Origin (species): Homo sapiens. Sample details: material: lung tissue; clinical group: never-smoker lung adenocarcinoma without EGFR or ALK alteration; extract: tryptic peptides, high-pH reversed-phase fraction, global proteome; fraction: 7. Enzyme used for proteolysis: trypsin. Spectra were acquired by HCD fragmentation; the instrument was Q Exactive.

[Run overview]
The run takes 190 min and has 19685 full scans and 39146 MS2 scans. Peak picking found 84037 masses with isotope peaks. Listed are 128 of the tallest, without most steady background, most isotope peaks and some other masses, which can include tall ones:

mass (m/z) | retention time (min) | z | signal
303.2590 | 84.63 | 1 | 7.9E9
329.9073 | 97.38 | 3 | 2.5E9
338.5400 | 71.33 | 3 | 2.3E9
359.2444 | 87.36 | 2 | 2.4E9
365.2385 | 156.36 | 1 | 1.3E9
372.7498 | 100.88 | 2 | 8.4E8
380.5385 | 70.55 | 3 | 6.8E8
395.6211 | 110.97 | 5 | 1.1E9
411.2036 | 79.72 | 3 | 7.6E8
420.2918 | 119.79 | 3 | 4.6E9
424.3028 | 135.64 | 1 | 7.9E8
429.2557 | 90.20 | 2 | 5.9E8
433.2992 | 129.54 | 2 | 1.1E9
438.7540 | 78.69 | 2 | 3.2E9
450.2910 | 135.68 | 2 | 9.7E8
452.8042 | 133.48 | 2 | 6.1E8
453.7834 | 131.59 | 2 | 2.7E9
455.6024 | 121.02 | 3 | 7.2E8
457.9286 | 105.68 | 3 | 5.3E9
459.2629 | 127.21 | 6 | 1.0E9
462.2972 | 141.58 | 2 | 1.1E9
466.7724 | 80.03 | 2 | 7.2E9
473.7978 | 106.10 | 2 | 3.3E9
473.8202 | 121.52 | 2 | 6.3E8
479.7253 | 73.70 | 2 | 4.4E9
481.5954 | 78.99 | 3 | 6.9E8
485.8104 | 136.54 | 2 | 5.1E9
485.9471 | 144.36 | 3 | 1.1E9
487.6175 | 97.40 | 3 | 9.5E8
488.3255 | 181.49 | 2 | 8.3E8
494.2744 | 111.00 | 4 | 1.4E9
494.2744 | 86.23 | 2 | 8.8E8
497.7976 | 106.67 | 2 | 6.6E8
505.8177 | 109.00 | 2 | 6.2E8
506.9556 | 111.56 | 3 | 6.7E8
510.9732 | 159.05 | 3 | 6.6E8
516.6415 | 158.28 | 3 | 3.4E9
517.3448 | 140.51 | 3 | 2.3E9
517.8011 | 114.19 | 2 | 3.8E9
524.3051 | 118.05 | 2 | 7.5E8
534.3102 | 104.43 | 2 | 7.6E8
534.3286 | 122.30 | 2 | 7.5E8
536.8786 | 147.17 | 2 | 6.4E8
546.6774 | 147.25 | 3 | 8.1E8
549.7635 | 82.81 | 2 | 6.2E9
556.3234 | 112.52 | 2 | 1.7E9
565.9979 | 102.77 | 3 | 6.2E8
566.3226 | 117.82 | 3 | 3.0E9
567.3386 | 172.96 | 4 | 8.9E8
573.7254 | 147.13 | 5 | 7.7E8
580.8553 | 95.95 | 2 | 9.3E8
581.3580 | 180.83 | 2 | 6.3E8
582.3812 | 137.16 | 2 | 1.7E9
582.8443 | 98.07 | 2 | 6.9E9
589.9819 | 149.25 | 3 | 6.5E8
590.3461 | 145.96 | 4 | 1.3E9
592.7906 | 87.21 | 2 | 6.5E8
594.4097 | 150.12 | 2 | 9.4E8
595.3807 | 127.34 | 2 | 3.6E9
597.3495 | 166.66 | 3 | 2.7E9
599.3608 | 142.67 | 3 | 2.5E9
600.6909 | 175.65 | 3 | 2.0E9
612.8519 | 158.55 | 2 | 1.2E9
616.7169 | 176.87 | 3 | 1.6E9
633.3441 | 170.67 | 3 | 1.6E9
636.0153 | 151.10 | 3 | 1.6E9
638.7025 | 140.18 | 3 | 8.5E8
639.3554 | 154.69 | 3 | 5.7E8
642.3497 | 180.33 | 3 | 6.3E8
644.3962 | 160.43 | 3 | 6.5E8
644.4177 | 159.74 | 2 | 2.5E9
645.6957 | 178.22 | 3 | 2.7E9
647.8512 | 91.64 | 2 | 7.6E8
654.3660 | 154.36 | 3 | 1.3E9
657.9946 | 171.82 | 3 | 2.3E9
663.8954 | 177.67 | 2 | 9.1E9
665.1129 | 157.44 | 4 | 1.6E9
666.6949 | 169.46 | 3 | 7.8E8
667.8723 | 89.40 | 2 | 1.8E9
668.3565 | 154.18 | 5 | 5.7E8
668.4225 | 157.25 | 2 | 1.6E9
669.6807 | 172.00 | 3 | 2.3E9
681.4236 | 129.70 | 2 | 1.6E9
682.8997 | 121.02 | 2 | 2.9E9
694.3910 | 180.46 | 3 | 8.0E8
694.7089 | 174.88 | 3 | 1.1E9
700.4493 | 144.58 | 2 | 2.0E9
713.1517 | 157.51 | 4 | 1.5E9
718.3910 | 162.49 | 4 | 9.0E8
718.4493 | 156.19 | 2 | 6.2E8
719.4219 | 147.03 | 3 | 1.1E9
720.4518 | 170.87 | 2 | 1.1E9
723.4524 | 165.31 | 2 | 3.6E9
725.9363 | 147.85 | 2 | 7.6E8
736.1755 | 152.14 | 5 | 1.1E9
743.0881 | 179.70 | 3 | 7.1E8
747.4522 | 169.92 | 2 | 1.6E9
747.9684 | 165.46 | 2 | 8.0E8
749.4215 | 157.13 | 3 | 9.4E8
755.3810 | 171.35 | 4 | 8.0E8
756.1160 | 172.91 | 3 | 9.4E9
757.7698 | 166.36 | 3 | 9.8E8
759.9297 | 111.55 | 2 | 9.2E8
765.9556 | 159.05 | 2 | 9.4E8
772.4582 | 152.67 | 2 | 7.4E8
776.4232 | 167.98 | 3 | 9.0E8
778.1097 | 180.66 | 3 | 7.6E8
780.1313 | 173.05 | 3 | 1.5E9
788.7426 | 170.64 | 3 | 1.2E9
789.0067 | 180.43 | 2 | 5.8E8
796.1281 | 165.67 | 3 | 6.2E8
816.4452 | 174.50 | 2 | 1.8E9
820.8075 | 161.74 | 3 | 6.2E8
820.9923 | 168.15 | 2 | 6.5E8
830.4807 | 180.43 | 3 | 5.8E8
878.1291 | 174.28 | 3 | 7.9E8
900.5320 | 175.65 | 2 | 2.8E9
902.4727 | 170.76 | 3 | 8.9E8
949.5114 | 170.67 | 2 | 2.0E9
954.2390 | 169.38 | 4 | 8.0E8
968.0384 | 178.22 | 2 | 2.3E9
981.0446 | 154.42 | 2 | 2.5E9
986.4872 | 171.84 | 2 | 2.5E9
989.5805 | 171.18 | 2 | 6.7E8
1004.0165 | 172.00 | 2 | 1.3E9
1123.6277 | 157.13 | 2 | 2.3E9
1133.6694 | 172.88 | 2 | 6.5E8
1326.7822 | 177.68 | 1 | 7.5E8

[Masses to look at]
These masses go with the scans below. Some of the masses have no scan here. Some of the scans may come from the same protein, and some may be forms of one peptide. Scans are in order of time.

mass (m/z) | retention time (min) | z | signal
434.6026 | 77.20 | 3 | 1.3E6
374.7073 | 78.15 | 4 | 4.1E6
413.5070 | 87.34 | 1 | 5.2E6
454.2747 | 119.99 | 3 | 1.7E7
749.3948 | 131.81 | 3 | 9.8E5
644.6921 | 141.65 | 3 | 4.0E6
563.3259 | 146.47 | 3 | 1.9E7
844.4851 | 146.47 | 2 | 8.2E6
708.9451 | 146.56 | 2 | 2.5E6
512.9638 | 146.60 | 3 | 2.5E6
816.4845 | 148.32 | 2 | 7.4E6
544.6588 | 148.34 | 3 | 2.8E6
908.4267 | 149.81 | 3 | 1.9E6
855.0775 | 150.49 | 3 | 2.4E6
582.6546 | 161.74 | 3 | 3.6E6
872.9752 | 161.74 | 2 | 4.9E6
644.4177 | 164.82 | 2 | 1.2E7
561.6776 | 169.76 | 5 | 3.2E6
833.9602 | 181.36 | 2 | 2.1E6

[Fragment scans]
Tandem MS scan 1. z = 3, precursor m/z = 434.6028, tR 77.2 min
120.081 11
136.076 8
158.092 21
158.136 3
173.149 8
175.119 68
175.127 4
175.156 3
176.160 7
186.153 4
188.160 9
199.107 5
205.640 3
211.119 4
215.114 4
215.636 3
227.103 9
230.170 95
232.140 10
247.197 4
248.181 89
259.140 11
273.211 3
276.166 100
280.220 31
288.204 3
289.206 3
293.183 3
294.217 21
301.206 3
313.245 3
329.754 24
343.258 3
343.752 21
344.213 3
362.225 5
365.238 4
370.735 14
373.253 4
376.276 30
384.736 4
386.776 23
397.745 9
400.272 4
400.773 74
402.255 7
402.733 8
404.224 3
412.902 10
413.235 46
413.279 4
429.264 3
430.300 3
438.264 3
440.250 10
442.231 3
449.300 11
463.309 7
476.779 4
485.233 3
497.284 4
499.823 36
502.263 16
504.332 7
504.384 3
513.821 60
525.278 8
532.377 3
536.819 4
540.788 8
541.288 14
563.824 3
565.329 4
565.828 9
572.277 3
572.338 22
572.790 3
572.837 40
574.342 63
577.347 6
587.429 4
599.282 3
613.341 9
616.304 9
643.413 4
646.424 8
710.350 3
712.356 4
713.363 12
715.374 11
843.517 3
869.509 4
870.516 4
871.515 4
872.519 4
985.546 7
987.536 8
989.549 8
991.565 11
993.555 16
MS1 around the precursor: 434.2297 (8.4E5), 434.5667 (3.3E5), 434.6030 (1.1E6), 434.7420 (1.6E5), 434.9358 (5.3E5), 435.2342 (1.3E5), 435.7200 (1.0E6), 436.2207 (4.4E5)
Best candidate: (+229.16)-K(+229.16)VNPETR - 99%
Protein: Surfeit locus protein 1 (SURF1, Q15526)
Peak assignments:
276.17: y2+
230.17: intact tag
400.77: b3++
175.12: y1+
513.82: b5++
343.75: b2++
294.22: b1++
158.09: y1-NH3+
502.26: y4+
259.14: y2-NH3+
715.37: y6+
449.30: b4++
616.30: y5+
587.43: b1+
485.23: y4-NH3+
599.28: y5-NH3+

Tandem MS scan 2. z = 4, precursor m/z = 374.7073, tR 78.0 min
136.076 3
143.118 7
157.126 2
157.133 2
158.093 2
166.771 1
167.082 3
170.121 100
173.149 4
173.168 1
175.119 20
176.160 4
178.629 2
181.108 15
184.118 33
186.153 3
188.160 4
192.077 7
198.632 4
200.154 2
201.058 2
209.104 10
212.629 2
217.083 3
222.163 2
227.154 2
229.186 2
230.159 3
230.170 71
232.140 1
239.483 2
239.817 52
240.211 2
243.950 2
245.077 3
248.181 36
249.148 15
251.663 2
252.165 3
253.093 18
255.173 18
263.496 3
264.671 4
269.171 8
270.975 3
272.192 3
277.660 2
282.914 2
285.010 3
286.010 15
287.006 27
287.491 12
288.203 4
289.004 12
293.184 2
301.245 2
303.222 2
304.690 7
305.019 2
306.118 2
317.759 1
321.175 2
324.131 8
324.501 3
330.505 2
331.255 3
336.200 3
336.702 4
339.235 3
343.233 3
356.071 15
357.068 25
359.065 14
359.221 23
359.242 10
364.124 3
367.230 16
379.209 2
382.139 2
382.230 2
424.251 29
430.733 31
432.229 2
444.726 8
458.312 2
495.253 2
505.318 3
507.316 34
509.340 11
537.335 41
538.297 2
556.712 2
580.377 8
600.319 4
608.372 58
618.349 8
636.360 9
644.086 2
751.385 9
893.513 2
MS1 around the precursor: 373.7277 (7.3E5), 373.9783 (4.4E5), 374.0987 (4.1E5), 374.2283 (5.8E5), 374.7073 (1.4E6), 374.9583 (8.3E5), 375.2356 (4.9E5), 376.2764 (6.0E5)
Best candidate: (+229.16)-HGLAHDEMK(+229.16) - 99%
Protein: Thyroid hormone receptor-associated protein 3 (THRAP3, Q9Y2W1)
Peak assignments:
230.17: intact tag
608.37: b4+
537.34: b3+
507.32: y2+
184.12: b1++
430.73: b6++
424.25: b2+
367.23: b1+
249.15: b5+++
287.49: b6+++
509.34: a3+
636.36: y3+
751.39: y4+
269.17: b3++
324.13: internal-AHD
618.35: y3-H2O+
444.73: y5++
580.38: a4+
304.69: b4++
364.12: internal-HDE-H2O
339.24: a1+
212.63: b2++
379.21: internal-GLAH
495.25: b7++
382.14: internal-HDE
330.51: b7+++

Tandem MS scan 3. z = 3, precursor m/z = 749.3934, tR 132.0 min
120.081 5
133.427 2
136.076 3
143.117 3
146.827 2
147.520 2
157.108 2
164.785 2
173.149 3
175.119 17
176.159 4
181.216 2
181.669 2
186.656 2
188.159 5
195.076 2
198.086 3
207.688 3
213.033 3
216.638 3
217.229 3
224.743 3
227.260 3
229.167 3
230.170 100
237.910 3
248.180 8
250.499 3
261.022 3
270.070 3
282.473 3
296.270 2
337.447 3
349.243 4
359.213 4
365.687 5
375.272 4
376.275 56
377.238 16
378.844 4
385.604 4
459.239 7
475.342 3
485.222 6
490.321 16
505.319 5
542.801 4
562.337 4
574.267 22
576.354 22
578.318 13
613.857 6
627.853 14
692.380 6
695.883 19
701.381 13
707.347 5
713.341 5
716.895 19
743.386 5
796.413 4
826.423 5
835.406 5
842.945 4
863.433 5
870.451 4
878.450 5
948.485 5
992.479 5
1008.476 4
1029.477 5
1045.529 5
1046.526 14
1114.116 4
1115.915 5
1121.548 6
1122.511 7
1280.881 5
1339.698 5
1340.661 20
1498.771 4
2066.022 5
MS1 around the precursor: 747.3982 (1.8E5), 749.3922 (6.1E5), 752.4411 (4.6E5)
Best candidate: (+229.16)-NDDRLLQAVEN(+0.98)GDAEK(+229.16) - 98%
Protein: Ankycorbin (RAI14, Q9P0K7)
Peak assignments:
230.17: intact tag
376.28: y1+
576.35: y3+
574.27: b3+
627.85: b9++
578.32: b8++
459.24: b2+
692.38: b10++
826.42: b5-NH3+
992.48: y7+
505.32: y2+
365.69: b4++
863.43: y6+
713.34: b4-NH3+
743.39: prec-H2O+++
1498.77: b11+
542.80: b7++

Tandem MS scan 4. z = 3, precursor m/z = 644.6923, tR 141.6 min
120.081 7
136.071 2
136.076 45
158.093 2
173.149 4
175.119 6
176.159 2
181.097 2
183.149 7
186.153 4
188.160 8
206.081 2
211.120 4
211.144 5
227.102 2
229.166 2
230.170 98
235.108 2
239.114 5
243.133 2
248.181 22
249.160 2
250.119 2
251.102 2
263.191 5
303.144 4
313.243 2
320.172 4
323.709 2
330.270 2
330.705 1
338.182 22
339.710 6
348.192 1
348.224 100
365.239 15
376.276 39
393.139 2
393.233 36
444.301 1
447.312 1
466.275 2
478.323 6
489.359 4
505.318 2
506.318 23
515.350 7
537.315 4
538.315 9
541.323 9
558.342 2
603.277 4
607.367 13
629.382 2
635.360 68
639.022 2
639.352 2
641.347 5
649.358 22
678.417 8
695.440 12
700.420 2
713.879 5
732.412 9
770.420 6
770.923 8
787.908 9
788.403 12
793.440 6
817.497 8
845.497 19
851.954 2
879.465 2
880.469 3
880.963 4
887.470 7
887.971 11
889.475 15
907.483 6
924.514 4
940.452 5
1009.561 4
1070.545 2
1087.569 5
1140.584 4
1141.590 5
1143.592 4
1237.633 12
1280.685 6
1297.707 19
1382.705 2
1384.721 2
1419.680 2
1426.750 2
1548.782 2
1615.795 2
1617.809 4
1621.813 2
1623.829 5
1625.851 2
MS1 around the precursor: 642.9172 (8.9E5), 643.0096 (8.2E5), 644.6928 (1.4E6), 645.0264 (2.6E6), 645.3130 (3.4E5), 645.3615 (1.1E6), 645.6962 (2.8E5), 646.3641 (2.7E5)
Best candidate: (+229.16)-YLEPLYNDYRK(+229.16) - 99%
Protein: Pre-mRNA-splicing factor 38A (PRPF38A, Q8NAV1)
Peak assignments:
348.22: y3++
230.17: intact tag
635.36: b3+
136.08: Imm-Y
376.28: y1+
393.23: b1+
506.32: b2+
649.36: y8++
845.50: b5+
1297.71: y8+
365.24: a1+
607.37: a3+
1237.63: b8+
695.44: y3+
732.41: b4+
678.42: y3-NH3+
817.50: a5+
770.92: y10++ isotope
515.35: y2-NH3+
183.15: internal-PL-CO
907.48: y5-NH3+
770.42: y10++
793.44: y4-NH3+
478.32: a2+
339.71: y3-NH3++
1280.69: y8-NH3+
713.88: y9++
1087.57: y6+
211.14: internal-PL
320.17: internal-YR
924.51: y5+
603.28: internal-PLYND
1070.55: y6-NH3+
243.13: internal-LE
1426.75: y9+
639.35: prec-NH3+++ isotope
393.14: internal-YND
227.10: internal-EP
639.02: prec-NH3+++

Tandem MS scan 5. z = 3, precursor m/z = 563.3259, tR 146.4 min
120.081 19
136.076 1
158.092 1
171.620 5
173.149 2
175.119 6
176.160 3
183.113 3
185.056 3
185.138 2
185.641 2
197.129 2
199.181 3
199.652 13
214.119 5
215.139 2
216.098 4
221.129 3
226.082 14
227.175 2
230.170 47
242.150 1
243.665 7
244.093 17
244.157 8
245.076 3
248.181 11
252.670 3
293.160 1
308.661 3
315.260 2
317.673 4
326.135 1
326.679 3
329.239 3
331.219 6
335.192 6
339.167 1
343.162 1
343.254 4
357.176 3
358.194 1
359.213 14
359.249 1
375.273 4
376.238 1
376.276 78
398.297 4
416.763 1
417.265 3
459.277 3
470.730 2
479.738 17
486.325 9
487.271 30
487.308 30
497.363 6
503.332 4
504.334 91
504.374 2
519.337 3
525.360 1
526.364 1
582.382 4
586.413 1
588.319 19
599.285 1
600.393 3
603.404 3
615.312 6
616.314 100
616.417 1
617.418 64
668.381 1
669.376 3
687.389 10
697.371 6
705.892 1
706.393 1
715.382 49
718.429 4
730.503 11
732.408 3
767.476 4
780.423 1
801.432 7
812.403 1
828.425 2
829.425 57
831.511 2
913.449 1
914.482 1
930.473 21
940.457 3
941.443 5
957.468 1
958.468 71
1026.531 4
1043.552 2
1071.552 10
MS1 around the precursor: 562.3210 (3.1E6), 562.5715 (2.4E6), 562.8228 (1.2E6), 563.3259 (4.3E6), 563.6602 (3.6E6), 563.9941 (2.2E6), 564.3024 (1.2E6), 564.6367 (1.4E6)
Best candidate: (+229.16)-EQEVNELLQK(+229.16) - 99%
Protein: Ankycorbin (RAI14, Q9P0K7)
Peak assignments:
616.31: b3+
504.33: y2+
376.28: y1+
958.47: b6+
617.42: y3+
829.43: b5+
715.38: b4+
230.17: intact tag
487.27: b2+
487.31: y2-NH3+
930.47: a6+
588.32: a3+
244.09: internal-NE
359.21: b1+
226.08: internal-NE-H2O
730.50: y4+
687.39: a4+
1071.55: b7+
486.33: y2-H2O+
244.16: y2-NH3++
801.43: a5+
697.37: b4-H2O+
331.22: a1+
941.44: b6-NH3+
214.12: internal-VN
216.10: internal-NE-CO
199.18: internal-LL-CO
600.39: y3-NH3+
252.67: y2++
459.28: a2+
940.46: b6-H2O+
357.18: internal-QEV
1043.55: a7+
227.18: internal-LL
343.16: internal-EVN
812.40: b5-NH3+
599.29: b3-NH3+
339.17: internal-QEV-H2O
242.15: internal-LQ
359.25: y1-NH3+

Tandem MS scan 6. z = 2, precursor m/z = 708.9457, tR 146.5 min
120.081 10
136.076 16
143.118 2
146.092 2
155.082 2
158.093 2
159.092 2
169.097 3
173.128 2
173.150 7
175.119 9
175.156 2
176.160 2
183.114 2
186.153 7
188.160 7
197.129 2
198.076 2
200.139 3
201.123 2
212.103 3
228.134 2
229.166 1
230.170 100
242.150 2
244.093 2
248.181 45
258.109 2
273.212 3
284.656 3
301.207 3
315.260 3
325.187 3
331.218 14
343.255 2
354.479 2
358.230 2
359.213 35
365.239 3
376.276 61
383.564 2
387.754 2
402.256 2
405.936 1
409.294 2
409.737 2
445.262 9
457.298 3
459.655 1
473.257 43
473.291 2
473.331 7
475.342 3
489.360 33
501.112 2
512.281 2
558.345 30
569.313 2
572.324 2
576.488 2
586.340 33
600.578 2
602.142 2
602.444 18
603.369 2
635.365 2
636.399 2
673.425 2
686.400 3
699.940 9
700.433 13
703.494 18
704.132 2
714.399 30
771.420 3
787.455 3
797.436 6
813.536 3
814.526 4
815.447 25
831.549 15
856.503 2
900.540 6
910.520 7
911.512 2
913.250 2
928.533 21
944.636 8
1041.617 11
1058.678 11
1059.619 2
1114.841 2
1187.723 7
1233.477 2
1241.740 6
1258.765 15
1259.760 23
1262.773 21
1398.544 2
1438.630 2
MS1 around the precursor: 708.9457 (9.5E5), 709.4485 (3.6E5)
Best candidate: (+229.16)-ENIQTLLK(+229.16) - 99%
Protein: Ankycorbin (RAI14, Q9P0K7)
Peak assignments:
230.17: intact tag
376.28: y1+
473.26: b2+
359.21: b1+
489.36: y2+
586.34: b3+
558.35: a3+
714.40: b4+
815.45: b5+
928.53: b6+
602.44: y3+
703.49: y4+
831.55: y5+
331.22: a1+
700.43: prec-NH3++
1041.62: b7+
1058.68: y7+
699.94: prec-H2O++
445.26: a2+
944.64: y6+
910.52: b6-H2O+
797.44: b5-H2O+
900.54: a6+
814.53: y5-NH3+
686.40: a4+
200.14: internal-NI-CO
787.46: a5+
813.54: y5-H2O+
911.51: b6-NH3+
569.31: b3-NH3+
242.15: internal-IQ
228.13: internal-NI

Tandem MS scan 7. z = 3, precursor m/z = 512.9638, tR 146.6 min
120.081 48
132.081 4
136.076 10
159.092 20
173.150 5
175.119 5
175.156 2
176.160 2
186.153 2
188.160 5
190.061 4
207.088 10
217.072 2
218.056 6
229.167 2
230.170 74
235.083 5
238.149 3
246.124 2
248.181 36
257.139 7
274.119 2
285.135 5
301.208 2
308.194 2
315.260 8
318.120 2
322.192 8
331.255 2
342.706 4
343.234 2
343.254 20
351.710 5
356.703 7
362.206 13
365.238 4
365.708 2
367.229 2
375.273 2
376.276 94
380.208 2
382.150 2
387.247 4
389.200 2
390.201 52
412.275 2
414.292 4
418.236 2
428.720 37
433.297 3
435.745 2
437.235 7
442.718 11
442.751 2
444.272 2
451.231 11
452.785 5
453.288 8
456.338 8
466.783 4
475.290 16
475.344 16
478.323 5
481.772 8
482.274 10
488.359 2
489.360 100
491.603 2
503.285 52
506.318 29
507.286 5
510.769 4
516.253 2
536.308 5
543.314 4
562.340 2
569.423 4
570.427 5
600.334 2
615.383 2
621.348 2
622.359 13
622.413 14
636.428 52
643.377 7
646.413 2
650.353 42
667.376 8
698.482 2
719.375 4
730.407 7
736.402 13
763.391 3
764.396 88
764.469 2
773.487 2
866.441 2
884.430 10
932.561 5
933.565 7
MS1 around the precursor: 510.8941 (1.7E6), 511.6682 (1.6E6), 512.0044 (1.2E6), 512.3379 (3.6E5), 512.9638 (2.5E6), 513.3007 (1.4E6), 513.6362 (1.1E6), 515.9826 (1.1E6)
Best candidate: (+229.16)-C(+57.02)LFNHFLK(+229.16) - 99%
Protein: RNA ligase 1 (RLIG1, Q8N999)
Peak assignments:
489.36: y2+
376.28: y1+
764.40: b4+
230.17: intact tag
503.29: b2+
390.20: b1+
636.43: y3+
120.08: Imm-F
650.35: b3+
475.29: a2+
736.40: a4+
362.21: a1+
622.36: a3+
442.72: b5-NH3++
451.23: b5++
884.43: b5-NH3+
257.14: internal-HF-CO
285.14: internal-HF
507.29: prec-NH3+++
387.25: y4++
444.27: y5++
773.49: y4+
516.25: b6-NH3++

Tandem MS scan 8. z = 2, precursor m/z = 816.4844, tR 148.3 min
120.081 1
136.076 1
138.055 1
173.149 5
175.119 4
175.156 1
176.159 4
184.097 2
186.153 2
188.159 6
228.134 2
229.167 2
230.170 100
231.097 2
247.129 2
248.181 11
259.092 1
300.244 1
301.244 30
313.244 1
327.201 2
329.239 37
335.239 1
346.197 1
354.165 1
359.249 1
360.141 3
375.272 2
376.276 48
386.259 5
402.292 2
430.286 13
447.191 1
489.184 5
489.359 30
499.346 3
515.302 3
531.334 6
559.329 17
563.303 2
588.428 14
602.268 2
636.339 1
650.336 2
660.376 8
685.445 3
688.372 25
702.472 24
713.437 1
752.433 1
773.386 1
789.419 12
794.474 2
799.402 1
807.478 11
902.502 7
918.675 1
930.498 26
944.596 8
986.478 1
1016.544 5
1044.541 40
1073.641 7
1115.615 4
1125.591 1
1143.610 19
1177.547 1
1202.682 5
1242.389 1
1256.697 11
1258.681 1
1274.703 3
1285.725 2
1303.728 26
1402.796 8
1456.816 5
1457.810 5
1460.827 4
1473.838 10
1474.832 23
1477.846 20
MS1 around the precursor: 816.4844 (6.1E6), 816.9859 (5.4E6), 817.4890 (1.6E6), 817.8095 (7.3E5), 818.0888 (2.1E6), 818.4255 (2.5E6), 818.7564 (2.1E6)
Best candidate: (+229.16)-VTEEEINVLK(+229.16) - 99%
Protein: Ankycorbin (RAI14, Q9P0K7)
Peak assignments:
230.17: intact tag
376.28: y1+
1044.54: b7+
329.24: b1+
301.24: a1+
489.36: y2+
1303.73: y9+
930.50: b6+
688.37: b4+
702.47: y4+
1143.61: b8+
559.33: b3+
588.43: y3+
430.29: b2+
1256.70: b9+
807.48: prec-H2O++
660.38: a4+
944.60: y6+
902.50: a6+
1073.64: y7+
531.33: a3+
489.18: internal-TEEE
1016.54: a7+
1202.68: y8+
1115.62: a8+
685.45: y4-NH3+
360.14: internal-TEE
231.10: internal-TE
402.29: a2+
228.13: internal-IN
327.20: internal-INV
1285.73: y9-H2O+
259.09: internal-EE
359.25: y1-NH3+
799.40: b5-H2O+
1125.59: b8-H2O+

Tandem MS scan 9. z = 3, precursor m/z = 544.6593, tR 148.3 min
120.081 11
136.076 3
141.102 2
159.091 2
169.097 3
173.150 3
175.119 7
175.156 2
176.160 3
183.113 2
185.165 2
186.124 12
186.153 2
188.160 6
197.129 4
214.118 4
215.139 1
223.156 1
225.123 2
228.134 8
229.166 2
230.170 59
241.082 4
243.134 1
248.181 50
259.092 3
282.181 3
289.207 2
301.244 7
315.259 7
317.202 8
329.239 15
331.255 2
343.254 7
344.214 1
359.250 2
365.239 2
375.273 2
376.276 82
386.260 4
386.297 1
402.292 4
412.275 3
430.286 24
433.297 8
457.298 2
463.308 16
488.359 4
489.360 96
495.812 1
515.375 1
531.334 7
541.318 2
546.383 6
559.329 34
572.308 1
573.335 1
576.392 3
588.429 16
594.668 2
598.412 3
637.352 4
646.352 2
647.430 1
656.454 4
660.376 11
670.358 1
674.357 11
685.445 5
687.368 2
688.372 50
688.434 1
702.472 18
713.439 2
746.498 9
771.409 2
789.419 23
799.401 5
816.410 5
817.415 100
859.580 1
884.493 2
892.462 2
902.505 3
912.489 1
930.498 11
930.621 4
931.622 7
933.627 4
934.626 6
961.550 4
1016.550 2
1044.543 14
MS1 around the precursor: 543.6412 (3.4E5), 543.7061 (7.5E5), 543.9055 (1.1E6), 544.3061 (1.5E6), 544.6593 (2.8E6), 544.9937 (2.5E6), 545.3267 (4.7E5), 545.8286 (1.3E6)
The same neutral mass as scan 8, in a different charge state and at about the same time. The peaks in common include that scan's b3+, b4+, b6+, b7+, y1+, y2+, y3+ and y4+.
Best candidate: (+229.16)-VTEEEINVLK(+229.16) - 99%
Protein: Ankycorbin (RAI14, Q9P0K7)
Peak assignments:
817.42: b5+
489.36: y2+
376.28: y1+
230.17: intact tag
688.37: b4+
559.33: b3+
430.29: b2+
789.42: a5+
702.47: y4+
588.43: y3+
329.24: b1+
1044.54: b7+
186.12: internal-NV-CO
930.50: b6+
660.38: a4+
228.13: internal-IN
531.33: a3+
301.24: a1+
799.40: b5-H2O+
685.45: y4-NH3+
241.08: internal-EE-H2O
402.29: a2+
214.12: internal-NV
412.28: b2-H2O+
902.51: a6+
259.09: internal-EE
359.25: y1-NH3+
541.32: b3-H2O+
1016.55: a7+
225.12: internal-EI-H2O
243.13: internal-EI
215.14: internal-EI-CO
670.36: b4-H2O+
912.49: b6-H2O+

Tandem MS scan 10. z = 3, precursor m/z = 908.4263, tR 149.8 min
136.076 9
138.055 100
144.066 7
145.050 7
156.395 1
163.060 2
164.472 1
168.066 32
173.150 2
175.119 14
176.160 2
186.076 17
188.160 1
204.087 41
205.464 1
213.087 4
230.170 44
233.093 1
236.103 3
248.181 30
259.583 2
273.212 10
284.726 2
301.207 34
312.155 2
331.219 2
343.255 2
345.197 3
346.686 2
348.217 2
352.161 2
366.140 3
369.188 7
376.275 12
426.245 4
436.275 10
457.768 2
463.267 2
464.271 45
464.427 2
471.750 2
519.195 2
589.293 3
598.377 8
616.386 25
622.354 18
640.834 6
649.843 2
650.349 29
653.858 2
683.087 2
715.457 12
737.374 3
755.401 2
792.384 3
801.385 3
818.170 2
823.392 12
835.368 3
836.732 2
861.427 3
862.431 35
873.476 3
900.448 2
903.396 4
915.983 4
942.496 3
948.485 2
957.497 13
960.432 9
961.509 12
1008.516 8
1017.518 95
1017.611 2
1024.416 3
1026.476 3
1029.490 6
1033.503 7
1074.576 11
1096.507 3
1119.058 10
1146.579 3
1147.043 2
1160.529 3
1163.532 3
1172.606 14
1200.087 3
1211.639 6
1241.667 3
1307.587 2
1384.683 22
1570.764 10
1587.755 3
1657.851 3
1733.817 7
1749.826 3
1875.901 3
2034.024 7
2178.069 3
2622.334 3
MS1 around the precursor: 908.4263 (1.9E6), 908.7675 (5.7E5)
Best candidate: (+229.16)-AYWPDVIHSFPN(+892.32)R - 90%
Protein: Ribonuclease T2 (RNASET2, O00584)
Peak assignments:
138.06: HexNAc fragment
1017.52: Y1++
464.27: b2+
230.17: intact tag
204.09: HexNAc
862.43: b5+
301.21: b1+
168.07: HexNAc-2H2O
650.35: b3+
622.35: a3+
186.08: HexNAc-H2O
175.12: y1+
961.51: b6+
1074.58: b7+
273.21: a1+
436.28: a2+
1119.06: Y2++
136.08: Imm-Y
144.07: HexNAc fragment
369.19: y3-NH3+
2034.02: Y1+
1211.64: b8+
640.83: b9-H2O++
213.09: internal-PD
915.98: Y0++
366.14: HexHexNAc
1200.09: Y3++
649.84: b9++
312.16: internal-PDV

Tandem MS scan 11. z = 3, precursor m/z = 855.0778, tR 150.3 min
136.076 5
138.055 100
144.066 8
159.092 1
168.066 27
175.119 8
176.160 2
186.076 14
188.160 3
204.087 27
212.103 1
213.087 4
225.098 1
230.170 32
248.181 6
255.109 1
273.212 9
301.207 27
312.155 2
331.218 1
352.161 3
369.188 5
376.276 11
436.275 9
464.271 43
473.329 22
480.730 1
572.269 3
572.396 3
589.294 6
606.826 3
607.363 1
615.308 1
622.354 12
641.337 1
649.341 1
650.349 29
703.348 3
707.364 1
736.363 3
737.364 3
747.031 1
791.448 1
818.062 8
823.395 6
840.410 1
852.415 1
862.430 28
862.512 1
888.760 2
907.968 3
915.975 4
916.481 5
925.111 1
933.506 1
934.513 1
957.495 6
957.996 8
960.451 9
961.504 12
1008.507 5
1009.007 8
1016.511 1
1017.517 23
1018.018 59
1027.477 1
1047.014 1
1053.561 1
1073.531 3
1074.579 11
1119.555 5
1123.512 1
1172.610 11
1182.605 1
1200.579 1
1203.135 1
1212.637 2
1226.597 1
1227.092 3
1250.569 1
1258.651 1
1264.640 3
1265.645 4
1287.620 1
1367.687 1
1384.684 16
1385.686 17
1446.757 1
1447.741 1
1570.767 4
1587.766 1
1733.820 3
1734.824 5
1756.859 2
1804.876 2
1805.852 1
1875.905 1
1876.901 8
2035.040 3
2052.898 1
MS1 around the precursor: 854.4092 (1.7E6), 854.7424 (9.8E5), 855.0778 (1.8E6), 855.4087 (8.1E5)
Best candidate: (+229.16)-AYWPDVIHSFPN(+730.26)R at M+2 - 90%
Protein: Ribonuclease T2 (RNASET2, O00584)
Peak assignments:
138.06: HexNAc fragment
1018.02: Y1++ isotope
464.27: b2+
230.17: intact tag
650.35: b3+
862.43: b5+
204.09: HexNAc
168.07: HexNAc-2H2O
301.21: b1+
1017.52: Y1++
186.08: HexNAc-H2O
961.50: b6+
622.35: a3+
1074.58: b7+
436.28: a2+
273.21: a1+
175.12: y1+
144.07: HexNAc fragment
136.08: Imm-Y
916.48: Y0++ isotope
369.19: y3-NH3+
213.09: internal-PD
915.98: Y0++
312.16: internal-PDV
1367.69: y11+
225.10: internal-HS
159.09: Imm-W
934.51: a6+ isotope
212.10: internal-PN
933.51: a6+

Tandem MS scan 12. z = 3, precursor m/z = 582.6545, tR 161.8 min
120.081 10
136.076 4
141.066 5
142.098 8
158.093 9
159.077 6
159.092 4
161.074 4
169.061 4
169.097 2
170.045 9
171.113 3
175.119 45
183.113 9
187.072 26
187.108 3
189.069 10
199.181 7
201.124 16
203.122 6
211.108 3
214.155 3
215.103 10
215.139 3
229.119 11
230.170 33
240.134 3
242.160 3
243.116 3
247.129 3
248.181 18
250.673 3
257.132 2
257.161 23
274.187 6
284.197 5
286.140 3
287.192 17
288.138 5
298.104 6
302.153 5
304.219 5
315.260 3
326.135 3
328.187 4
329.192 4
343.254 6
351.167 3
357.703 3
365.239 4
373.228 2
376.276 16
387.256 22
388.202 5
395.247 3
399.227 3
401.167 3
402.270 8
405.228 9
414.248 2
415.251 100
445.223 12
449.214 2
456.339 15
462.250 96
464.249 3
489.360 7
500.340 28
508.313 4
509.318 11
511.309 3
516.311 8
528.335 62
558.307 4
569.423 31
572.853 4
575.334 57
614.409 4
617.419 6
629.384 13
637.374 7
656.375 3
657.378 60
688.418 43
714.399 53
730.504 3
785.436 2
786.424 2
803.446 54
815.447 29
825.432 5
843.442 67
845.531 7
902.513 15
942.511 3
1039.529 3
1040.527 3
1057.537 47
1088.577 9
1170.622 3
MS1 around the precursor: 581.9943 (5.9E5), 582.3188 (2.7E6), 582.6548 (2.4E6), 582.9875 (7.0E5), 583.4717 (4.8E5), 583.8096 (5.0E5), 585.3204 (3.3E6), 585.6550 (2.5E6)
Best candidate: (+229.16)-GQIEGEVDLIGMVR at M+1 - 99%
Protein: Surfeit locus protein 1 (SURF1, Q15526)
Peak assignments:
415.25: b2+
462.25: y4+
843.44: b6+
528.34: b3+
657.38: b4+
575.33: y5+
803.45: y7+
714.40: b5+
1057.54: b8+
175.12: y1+
688.42: y6+
230.17: intact tag
815.45: a6+
500.34: a3+
187.07: internal-EG
257.16: y2-NH3+
387.26: a2+
287.19: b1+
201.12: internal-EV-CO
902.51: y8+
629.38: a4+
445.22: y4-NH3+
229.12: internal-EV
215.10: internal-VD
189.07: internal-GM
405.23: y3+
1088.58: y10+
158.09: y1-NH3+
274.19: y2+
159.08: internal-EG-CO
302.15: internal-IGM
284.20: internal-LIG
388.20: y3-NH3+
825.43: b6-H2O+
288.14: internal-GMV
161.07: internal-GM-CO
169.06: internal-EG-H2O
328.19: internal-VDL
558.31: y5-NH3+
399.23: internal-DLIG
1040.53: b8-H2O+ isotope
401.17: internal-GEVD
1039.53: b8-H2O+
211.11: internal-EV-H2O
171.11: internal-IG
942.51: b7+
1170.62: b9+
187.11: internal-VD-CO
286.14: internal-GEV
511.31: b3-NH3+
785.44: y7-H2O+
786.42: y7-NH3+

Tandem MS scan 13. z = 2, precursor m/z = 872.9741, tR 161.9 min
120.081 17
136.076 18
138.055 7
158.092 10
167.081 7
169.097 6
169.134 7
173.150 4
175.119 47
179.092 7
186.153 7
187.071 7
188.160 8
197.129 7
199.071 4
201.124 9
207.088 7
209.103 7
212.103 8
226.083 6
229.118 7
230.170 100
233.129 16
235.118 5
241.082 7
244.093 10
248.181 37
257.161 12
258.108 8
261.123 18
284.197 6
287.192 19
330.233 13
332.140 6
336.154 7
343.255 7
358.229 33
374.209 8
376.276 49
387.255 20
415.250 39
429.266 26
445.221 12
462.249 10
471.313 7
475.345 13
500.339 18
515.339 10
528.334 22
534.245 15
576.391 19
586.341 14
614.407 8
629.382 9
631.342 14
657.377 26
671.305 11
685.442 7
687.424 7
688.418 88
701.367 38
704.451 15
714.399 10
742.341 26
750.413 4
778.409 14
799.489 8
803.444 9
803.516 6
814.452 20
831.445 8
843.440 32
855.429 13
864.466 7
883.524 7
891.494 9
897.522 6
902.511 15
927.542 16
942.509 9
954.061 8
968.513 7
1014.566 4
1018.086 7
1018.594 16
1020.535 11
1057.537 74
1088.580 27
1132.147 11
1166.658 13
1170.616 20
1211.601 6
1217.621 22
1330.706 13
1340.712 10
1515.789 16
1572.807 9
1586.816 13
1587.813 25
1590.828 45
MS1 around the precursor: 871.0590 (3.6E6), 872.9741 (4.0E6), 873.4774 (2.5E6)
Best candidate: (+229.16)-GQIEGEVDLIGMVR - 99%
Protein: Surfeit locus protein 1 (SURF1, Q15526)
Peak assignments:
230.17: intact tag
688.42: y6+
1057.54: b8+
175.12: y1+
415.25: b2+
843.44: b6+
1088.58: y10+
657.38: b4+
528.33: b3+
1217.62: y11+
1170.62: b9+
387.26: a2+
287.19: b1+
500.34: a3+
902.51: y8+
1330.71: y12+
445.22: y4-NH3+
257.16: y2-NH3+
158.09: y1-NH3+
714.40: b5+
462.25: y4+
942.51: b7+
629.38: a4+
803.44: y7+
864.47: prec-NH3++
284.20: internal-LIG

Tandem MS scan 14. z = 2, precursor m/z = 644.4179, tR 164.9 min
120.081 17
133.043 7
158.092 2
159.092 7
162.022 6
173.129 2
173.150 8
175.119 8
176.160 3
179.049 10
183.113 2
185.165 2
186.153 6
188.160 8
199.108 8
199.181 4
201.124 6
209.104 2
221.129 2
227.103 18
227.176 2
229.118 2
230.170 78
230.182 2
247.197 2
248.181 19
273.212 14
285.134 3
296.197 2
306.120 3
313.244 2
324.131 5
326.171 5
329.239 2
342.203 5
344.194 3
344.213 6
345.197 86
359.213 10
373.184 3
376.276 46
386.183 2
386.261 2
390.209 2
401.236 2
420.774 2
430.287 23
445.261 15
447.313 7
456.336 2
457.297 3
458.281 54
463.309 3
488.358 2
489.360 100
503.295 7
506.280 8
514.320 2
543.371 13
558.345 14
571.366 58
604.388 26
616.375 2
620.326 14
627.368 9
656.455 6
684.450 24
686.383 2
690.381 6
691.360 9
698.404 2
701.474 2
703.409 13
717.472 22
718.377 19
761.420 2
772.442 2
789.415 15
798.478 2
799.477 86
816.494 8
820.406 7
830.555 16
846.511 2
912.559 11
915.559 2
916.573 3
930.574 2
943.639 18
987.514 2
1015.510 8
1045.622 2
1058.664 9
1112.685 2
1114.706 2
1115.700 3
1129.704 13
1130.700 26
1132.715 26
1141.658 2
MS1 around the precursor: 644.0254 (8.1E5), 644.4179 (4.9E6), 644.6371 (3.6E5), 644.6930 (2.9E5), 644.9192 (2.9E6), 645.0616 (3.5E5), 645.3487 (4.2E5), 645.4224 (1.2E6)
Best candidate: (+229.16)-DLLLDLK(+229.16) - 85%
Protein: Fibronectin type III domain-containing protein 1 (FNDC1, Q4ZHG4)
Peak assignments:
489.36: y2+
799.48: b5+
345.20: b1+
230.17: intact tag
571.37: b3+
458.28: b2+
376.28: y1+
604.39: y3+
684.45: b4+
430.29: a2+
717.47: y4+
943.64: y6+
830.56: y5+
543.37: a3+
912.56: b6+
201.12: internal-LD-CO
656.46: a4+
342.20: internal-LLD
199.18: internal-LL-CO
229.12: internal-LD
227.18: internal-LL
Likely also present: (+229.16)-NTLC(+57.02)APEVISLINTR [z=3] - y1+ 175.12, y3+ 390.21, b2+ 445.26, y4+ 503.30, b3+ 558.35, y5+ 616.38, y6+ 703.41, b4+ 718.38, b5+ 789.42, y7+ 816.49, y8+ 915.56, b7+ 1015.51, y10+ 1141.66

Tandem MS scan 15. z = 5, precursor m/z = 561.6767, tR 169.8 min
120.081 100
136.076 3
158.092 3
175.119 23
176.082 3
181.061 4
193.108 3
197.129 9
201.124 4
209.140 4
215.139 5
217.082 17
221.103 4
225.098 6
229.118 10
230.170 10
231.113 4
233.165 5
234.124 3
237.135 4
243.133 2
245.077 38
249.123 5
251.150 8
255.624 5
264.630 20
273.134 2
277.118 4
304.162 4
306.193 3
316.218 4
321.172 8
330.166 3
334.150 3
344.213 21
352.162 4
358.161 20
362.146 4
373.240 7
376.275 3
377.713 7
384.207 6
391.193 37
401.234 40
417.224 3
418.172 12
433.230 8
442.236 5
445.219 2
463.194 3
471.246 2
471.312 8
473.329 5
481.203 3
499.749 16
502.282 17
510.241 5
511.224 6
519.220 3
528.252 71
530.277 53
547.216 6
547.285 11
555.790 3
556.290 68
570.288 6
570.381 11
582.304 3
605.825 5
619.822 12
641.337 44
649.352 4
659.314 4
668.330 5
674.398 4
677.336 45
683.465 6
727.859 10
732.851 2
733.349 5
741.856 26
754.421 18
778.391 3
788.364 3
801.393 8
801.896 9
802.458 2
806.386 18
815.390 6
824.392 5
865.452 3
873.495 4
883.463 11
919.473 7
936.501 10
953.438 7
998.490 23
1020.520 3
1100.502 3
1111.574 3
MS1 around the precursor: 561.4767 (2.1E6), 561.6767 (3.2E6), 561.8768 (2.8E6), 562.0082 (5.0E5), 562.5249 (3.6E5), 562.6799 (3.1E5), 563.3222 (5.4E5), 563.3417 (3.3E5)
Best candidate: (+229.16)-NGEFELM(+15.99)HVDEFIDELLHSER - 90%
Protein: Pre-mRNA-splicing factor 38A (PRPF38A, Q8NAV1)
Peak assignments:
120.08: Imm-F
528.25: y4+
556.29: y9++
530.28: b3+
641.34: y5+
401.23: b2+
245.08: internal-DE
391.19: y3+
175.12: y1+
998.49: y8+
344.21: b1+
264.63: y4++
358.16: internal-IDE
754.42: y6+
806.39: b5+
217.08: internal-SE
502.28: a3+
499.75: y8++
883.46: y7+
547.29: y9-H2O++
230.17: intact tag
229.12: internal-ID
801.90: y13++ isotope
321.17: y5++
433.23: y7-H2O++
251.15: internal-LH
801.39: y13++
377.71: y6++
373.24: a2+
919.47: b6+
511.22: y4-NH3+
384.21: b2-NH3+
225.10: internal-HS
249.12: internal-EF-CO
255.62: y4-H2O++
215.14: internal-EL-CO
442.24: y7++
510.24: y4-H2O+
352.16: internal-HVD
277.12: internal-EF
316.22: a1+
209.14: internal-HV-CO
304.16: y2+
237.14: internal-HV
201.12: internal-ID-CO
1111.57: y9+
865.45: y7-H2O+
481.20: internal-HVDE
778.39: a5+
158.09: y1-NH3+
471.25: internal-IDEL
243.13: internal-EL
Likely also present: (+229.16)-LQVLQAQLTWVR [z=3] - b2+ 471.31, b3+ 570.38, y5+ 674.40, b4+ 683.47, y6+ 802.46, y7+ 873.50

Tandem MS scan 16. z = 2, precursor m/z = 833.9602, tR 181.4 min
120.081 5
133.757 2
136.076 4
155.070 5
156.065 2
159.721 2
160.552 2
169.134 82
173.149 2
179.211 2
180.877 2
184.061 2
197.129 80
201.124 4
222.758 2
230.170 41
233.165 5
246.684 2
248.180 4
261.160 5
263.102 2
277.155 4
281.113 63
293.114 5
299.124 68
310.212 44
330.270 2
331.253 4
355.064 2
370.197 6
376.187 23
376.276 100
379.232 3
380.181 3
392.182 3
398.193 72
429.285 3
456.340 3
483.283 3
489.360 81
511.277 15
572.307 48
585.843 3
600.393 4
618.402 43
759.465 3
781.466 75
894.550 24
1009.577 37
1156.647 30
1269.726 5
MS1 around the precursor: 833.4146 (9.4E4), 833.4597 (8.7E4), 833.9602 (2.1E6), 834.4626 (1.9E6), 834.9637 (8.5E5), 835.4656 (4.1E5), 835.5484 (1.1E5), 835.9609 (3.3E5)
Best candidate: unidentified

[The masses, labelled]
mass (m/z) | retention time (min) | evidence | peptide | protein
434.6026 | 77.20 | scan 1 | (+229.16)-K(+229.16)VNPETR | SURF1
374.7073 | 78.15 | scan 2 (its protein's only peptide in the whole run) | (+229.16)-HGLAHDEMK(+229.16) | THRAP3 (rests on one peptide)
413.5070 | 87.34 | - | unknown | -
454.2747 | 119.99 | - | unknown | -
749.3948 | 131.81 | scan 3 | (+229.16)-NDDRLLQAVEN(+0.98)GDAEK(+229.16) | RAI14
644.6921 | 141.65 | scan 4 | (+229.16)-YLEPLYNDYRK(+229.16) | PRPF38A
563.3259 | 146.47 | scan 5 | (+229.16)-EQEVNELLQK(+229.16) | RAI14
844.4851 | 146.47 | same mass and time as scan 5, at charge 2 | (+229.16)-EQEVNELLQK(+229.16) | RAI14
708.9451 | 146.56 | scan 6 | (+229.16)-ENIQTLLK(+229.16) | RAI14
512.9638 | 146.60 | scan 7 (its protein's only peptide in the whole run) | (+229.16)-C(+57.02)LFNHFLK(+229.16) | RLIG1 (rests on one peptide)
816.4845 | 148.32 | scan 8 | (+229.16)-VTEEEINVLK(+229.16) | RAI14
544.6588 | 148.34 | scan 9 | (+229.16)-VTEEEINVLK(+229.16) | RAI14
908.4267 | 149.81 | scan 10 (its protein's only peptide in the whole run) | (+229.16)-AYWPDVIHSFPN(+892.32)R | RNASET2 (rests on one peptide)
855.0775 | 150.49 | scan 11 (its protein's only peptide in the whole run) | (+229.16)-AYWPDVIHSFPN(+730.26)R at M+2 | RNASET2 (rests on one peptide)
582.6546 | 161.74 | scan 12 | (+229.16)-GQIEGEVDLIGMVR at M+1 | SURF1
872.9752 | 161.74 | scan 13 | (+229.16)-GQIEGEVDLIGMVR | SURF1
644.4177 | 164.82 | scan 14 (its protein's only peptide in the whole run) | (+229.16)-DLLLDLK(+229.16) | FNDC1 (rests on one peptide)
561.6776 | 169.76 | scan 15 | (+229.16)-NGEFELM(+15.99)HVDEFIDELLHSER | PRPF38A
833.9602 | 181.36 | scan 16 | unknown | -

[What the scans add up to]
- Scans 1, 12 and 13: 2 peptides of Surfeit locus protein 1 (SURF1, Q15526). These scans cover residues 186-192 and 195-208 of its 300 residues.
- Scans 3, 5, 6, 8 and 9: 4 peptides of Ankycorbin (RAI14, Q9P0K7). These scans cover residues 19-34, 527-536, 836-843 and 846-855 of its 980 residues.
- Scans 4 and 15: 2 peptides of Pre-mRNA-splicing factor 38A (PRPF38A, Q8NAV1). These scans cover residues 119-129 and 136-156 of its 312 residues.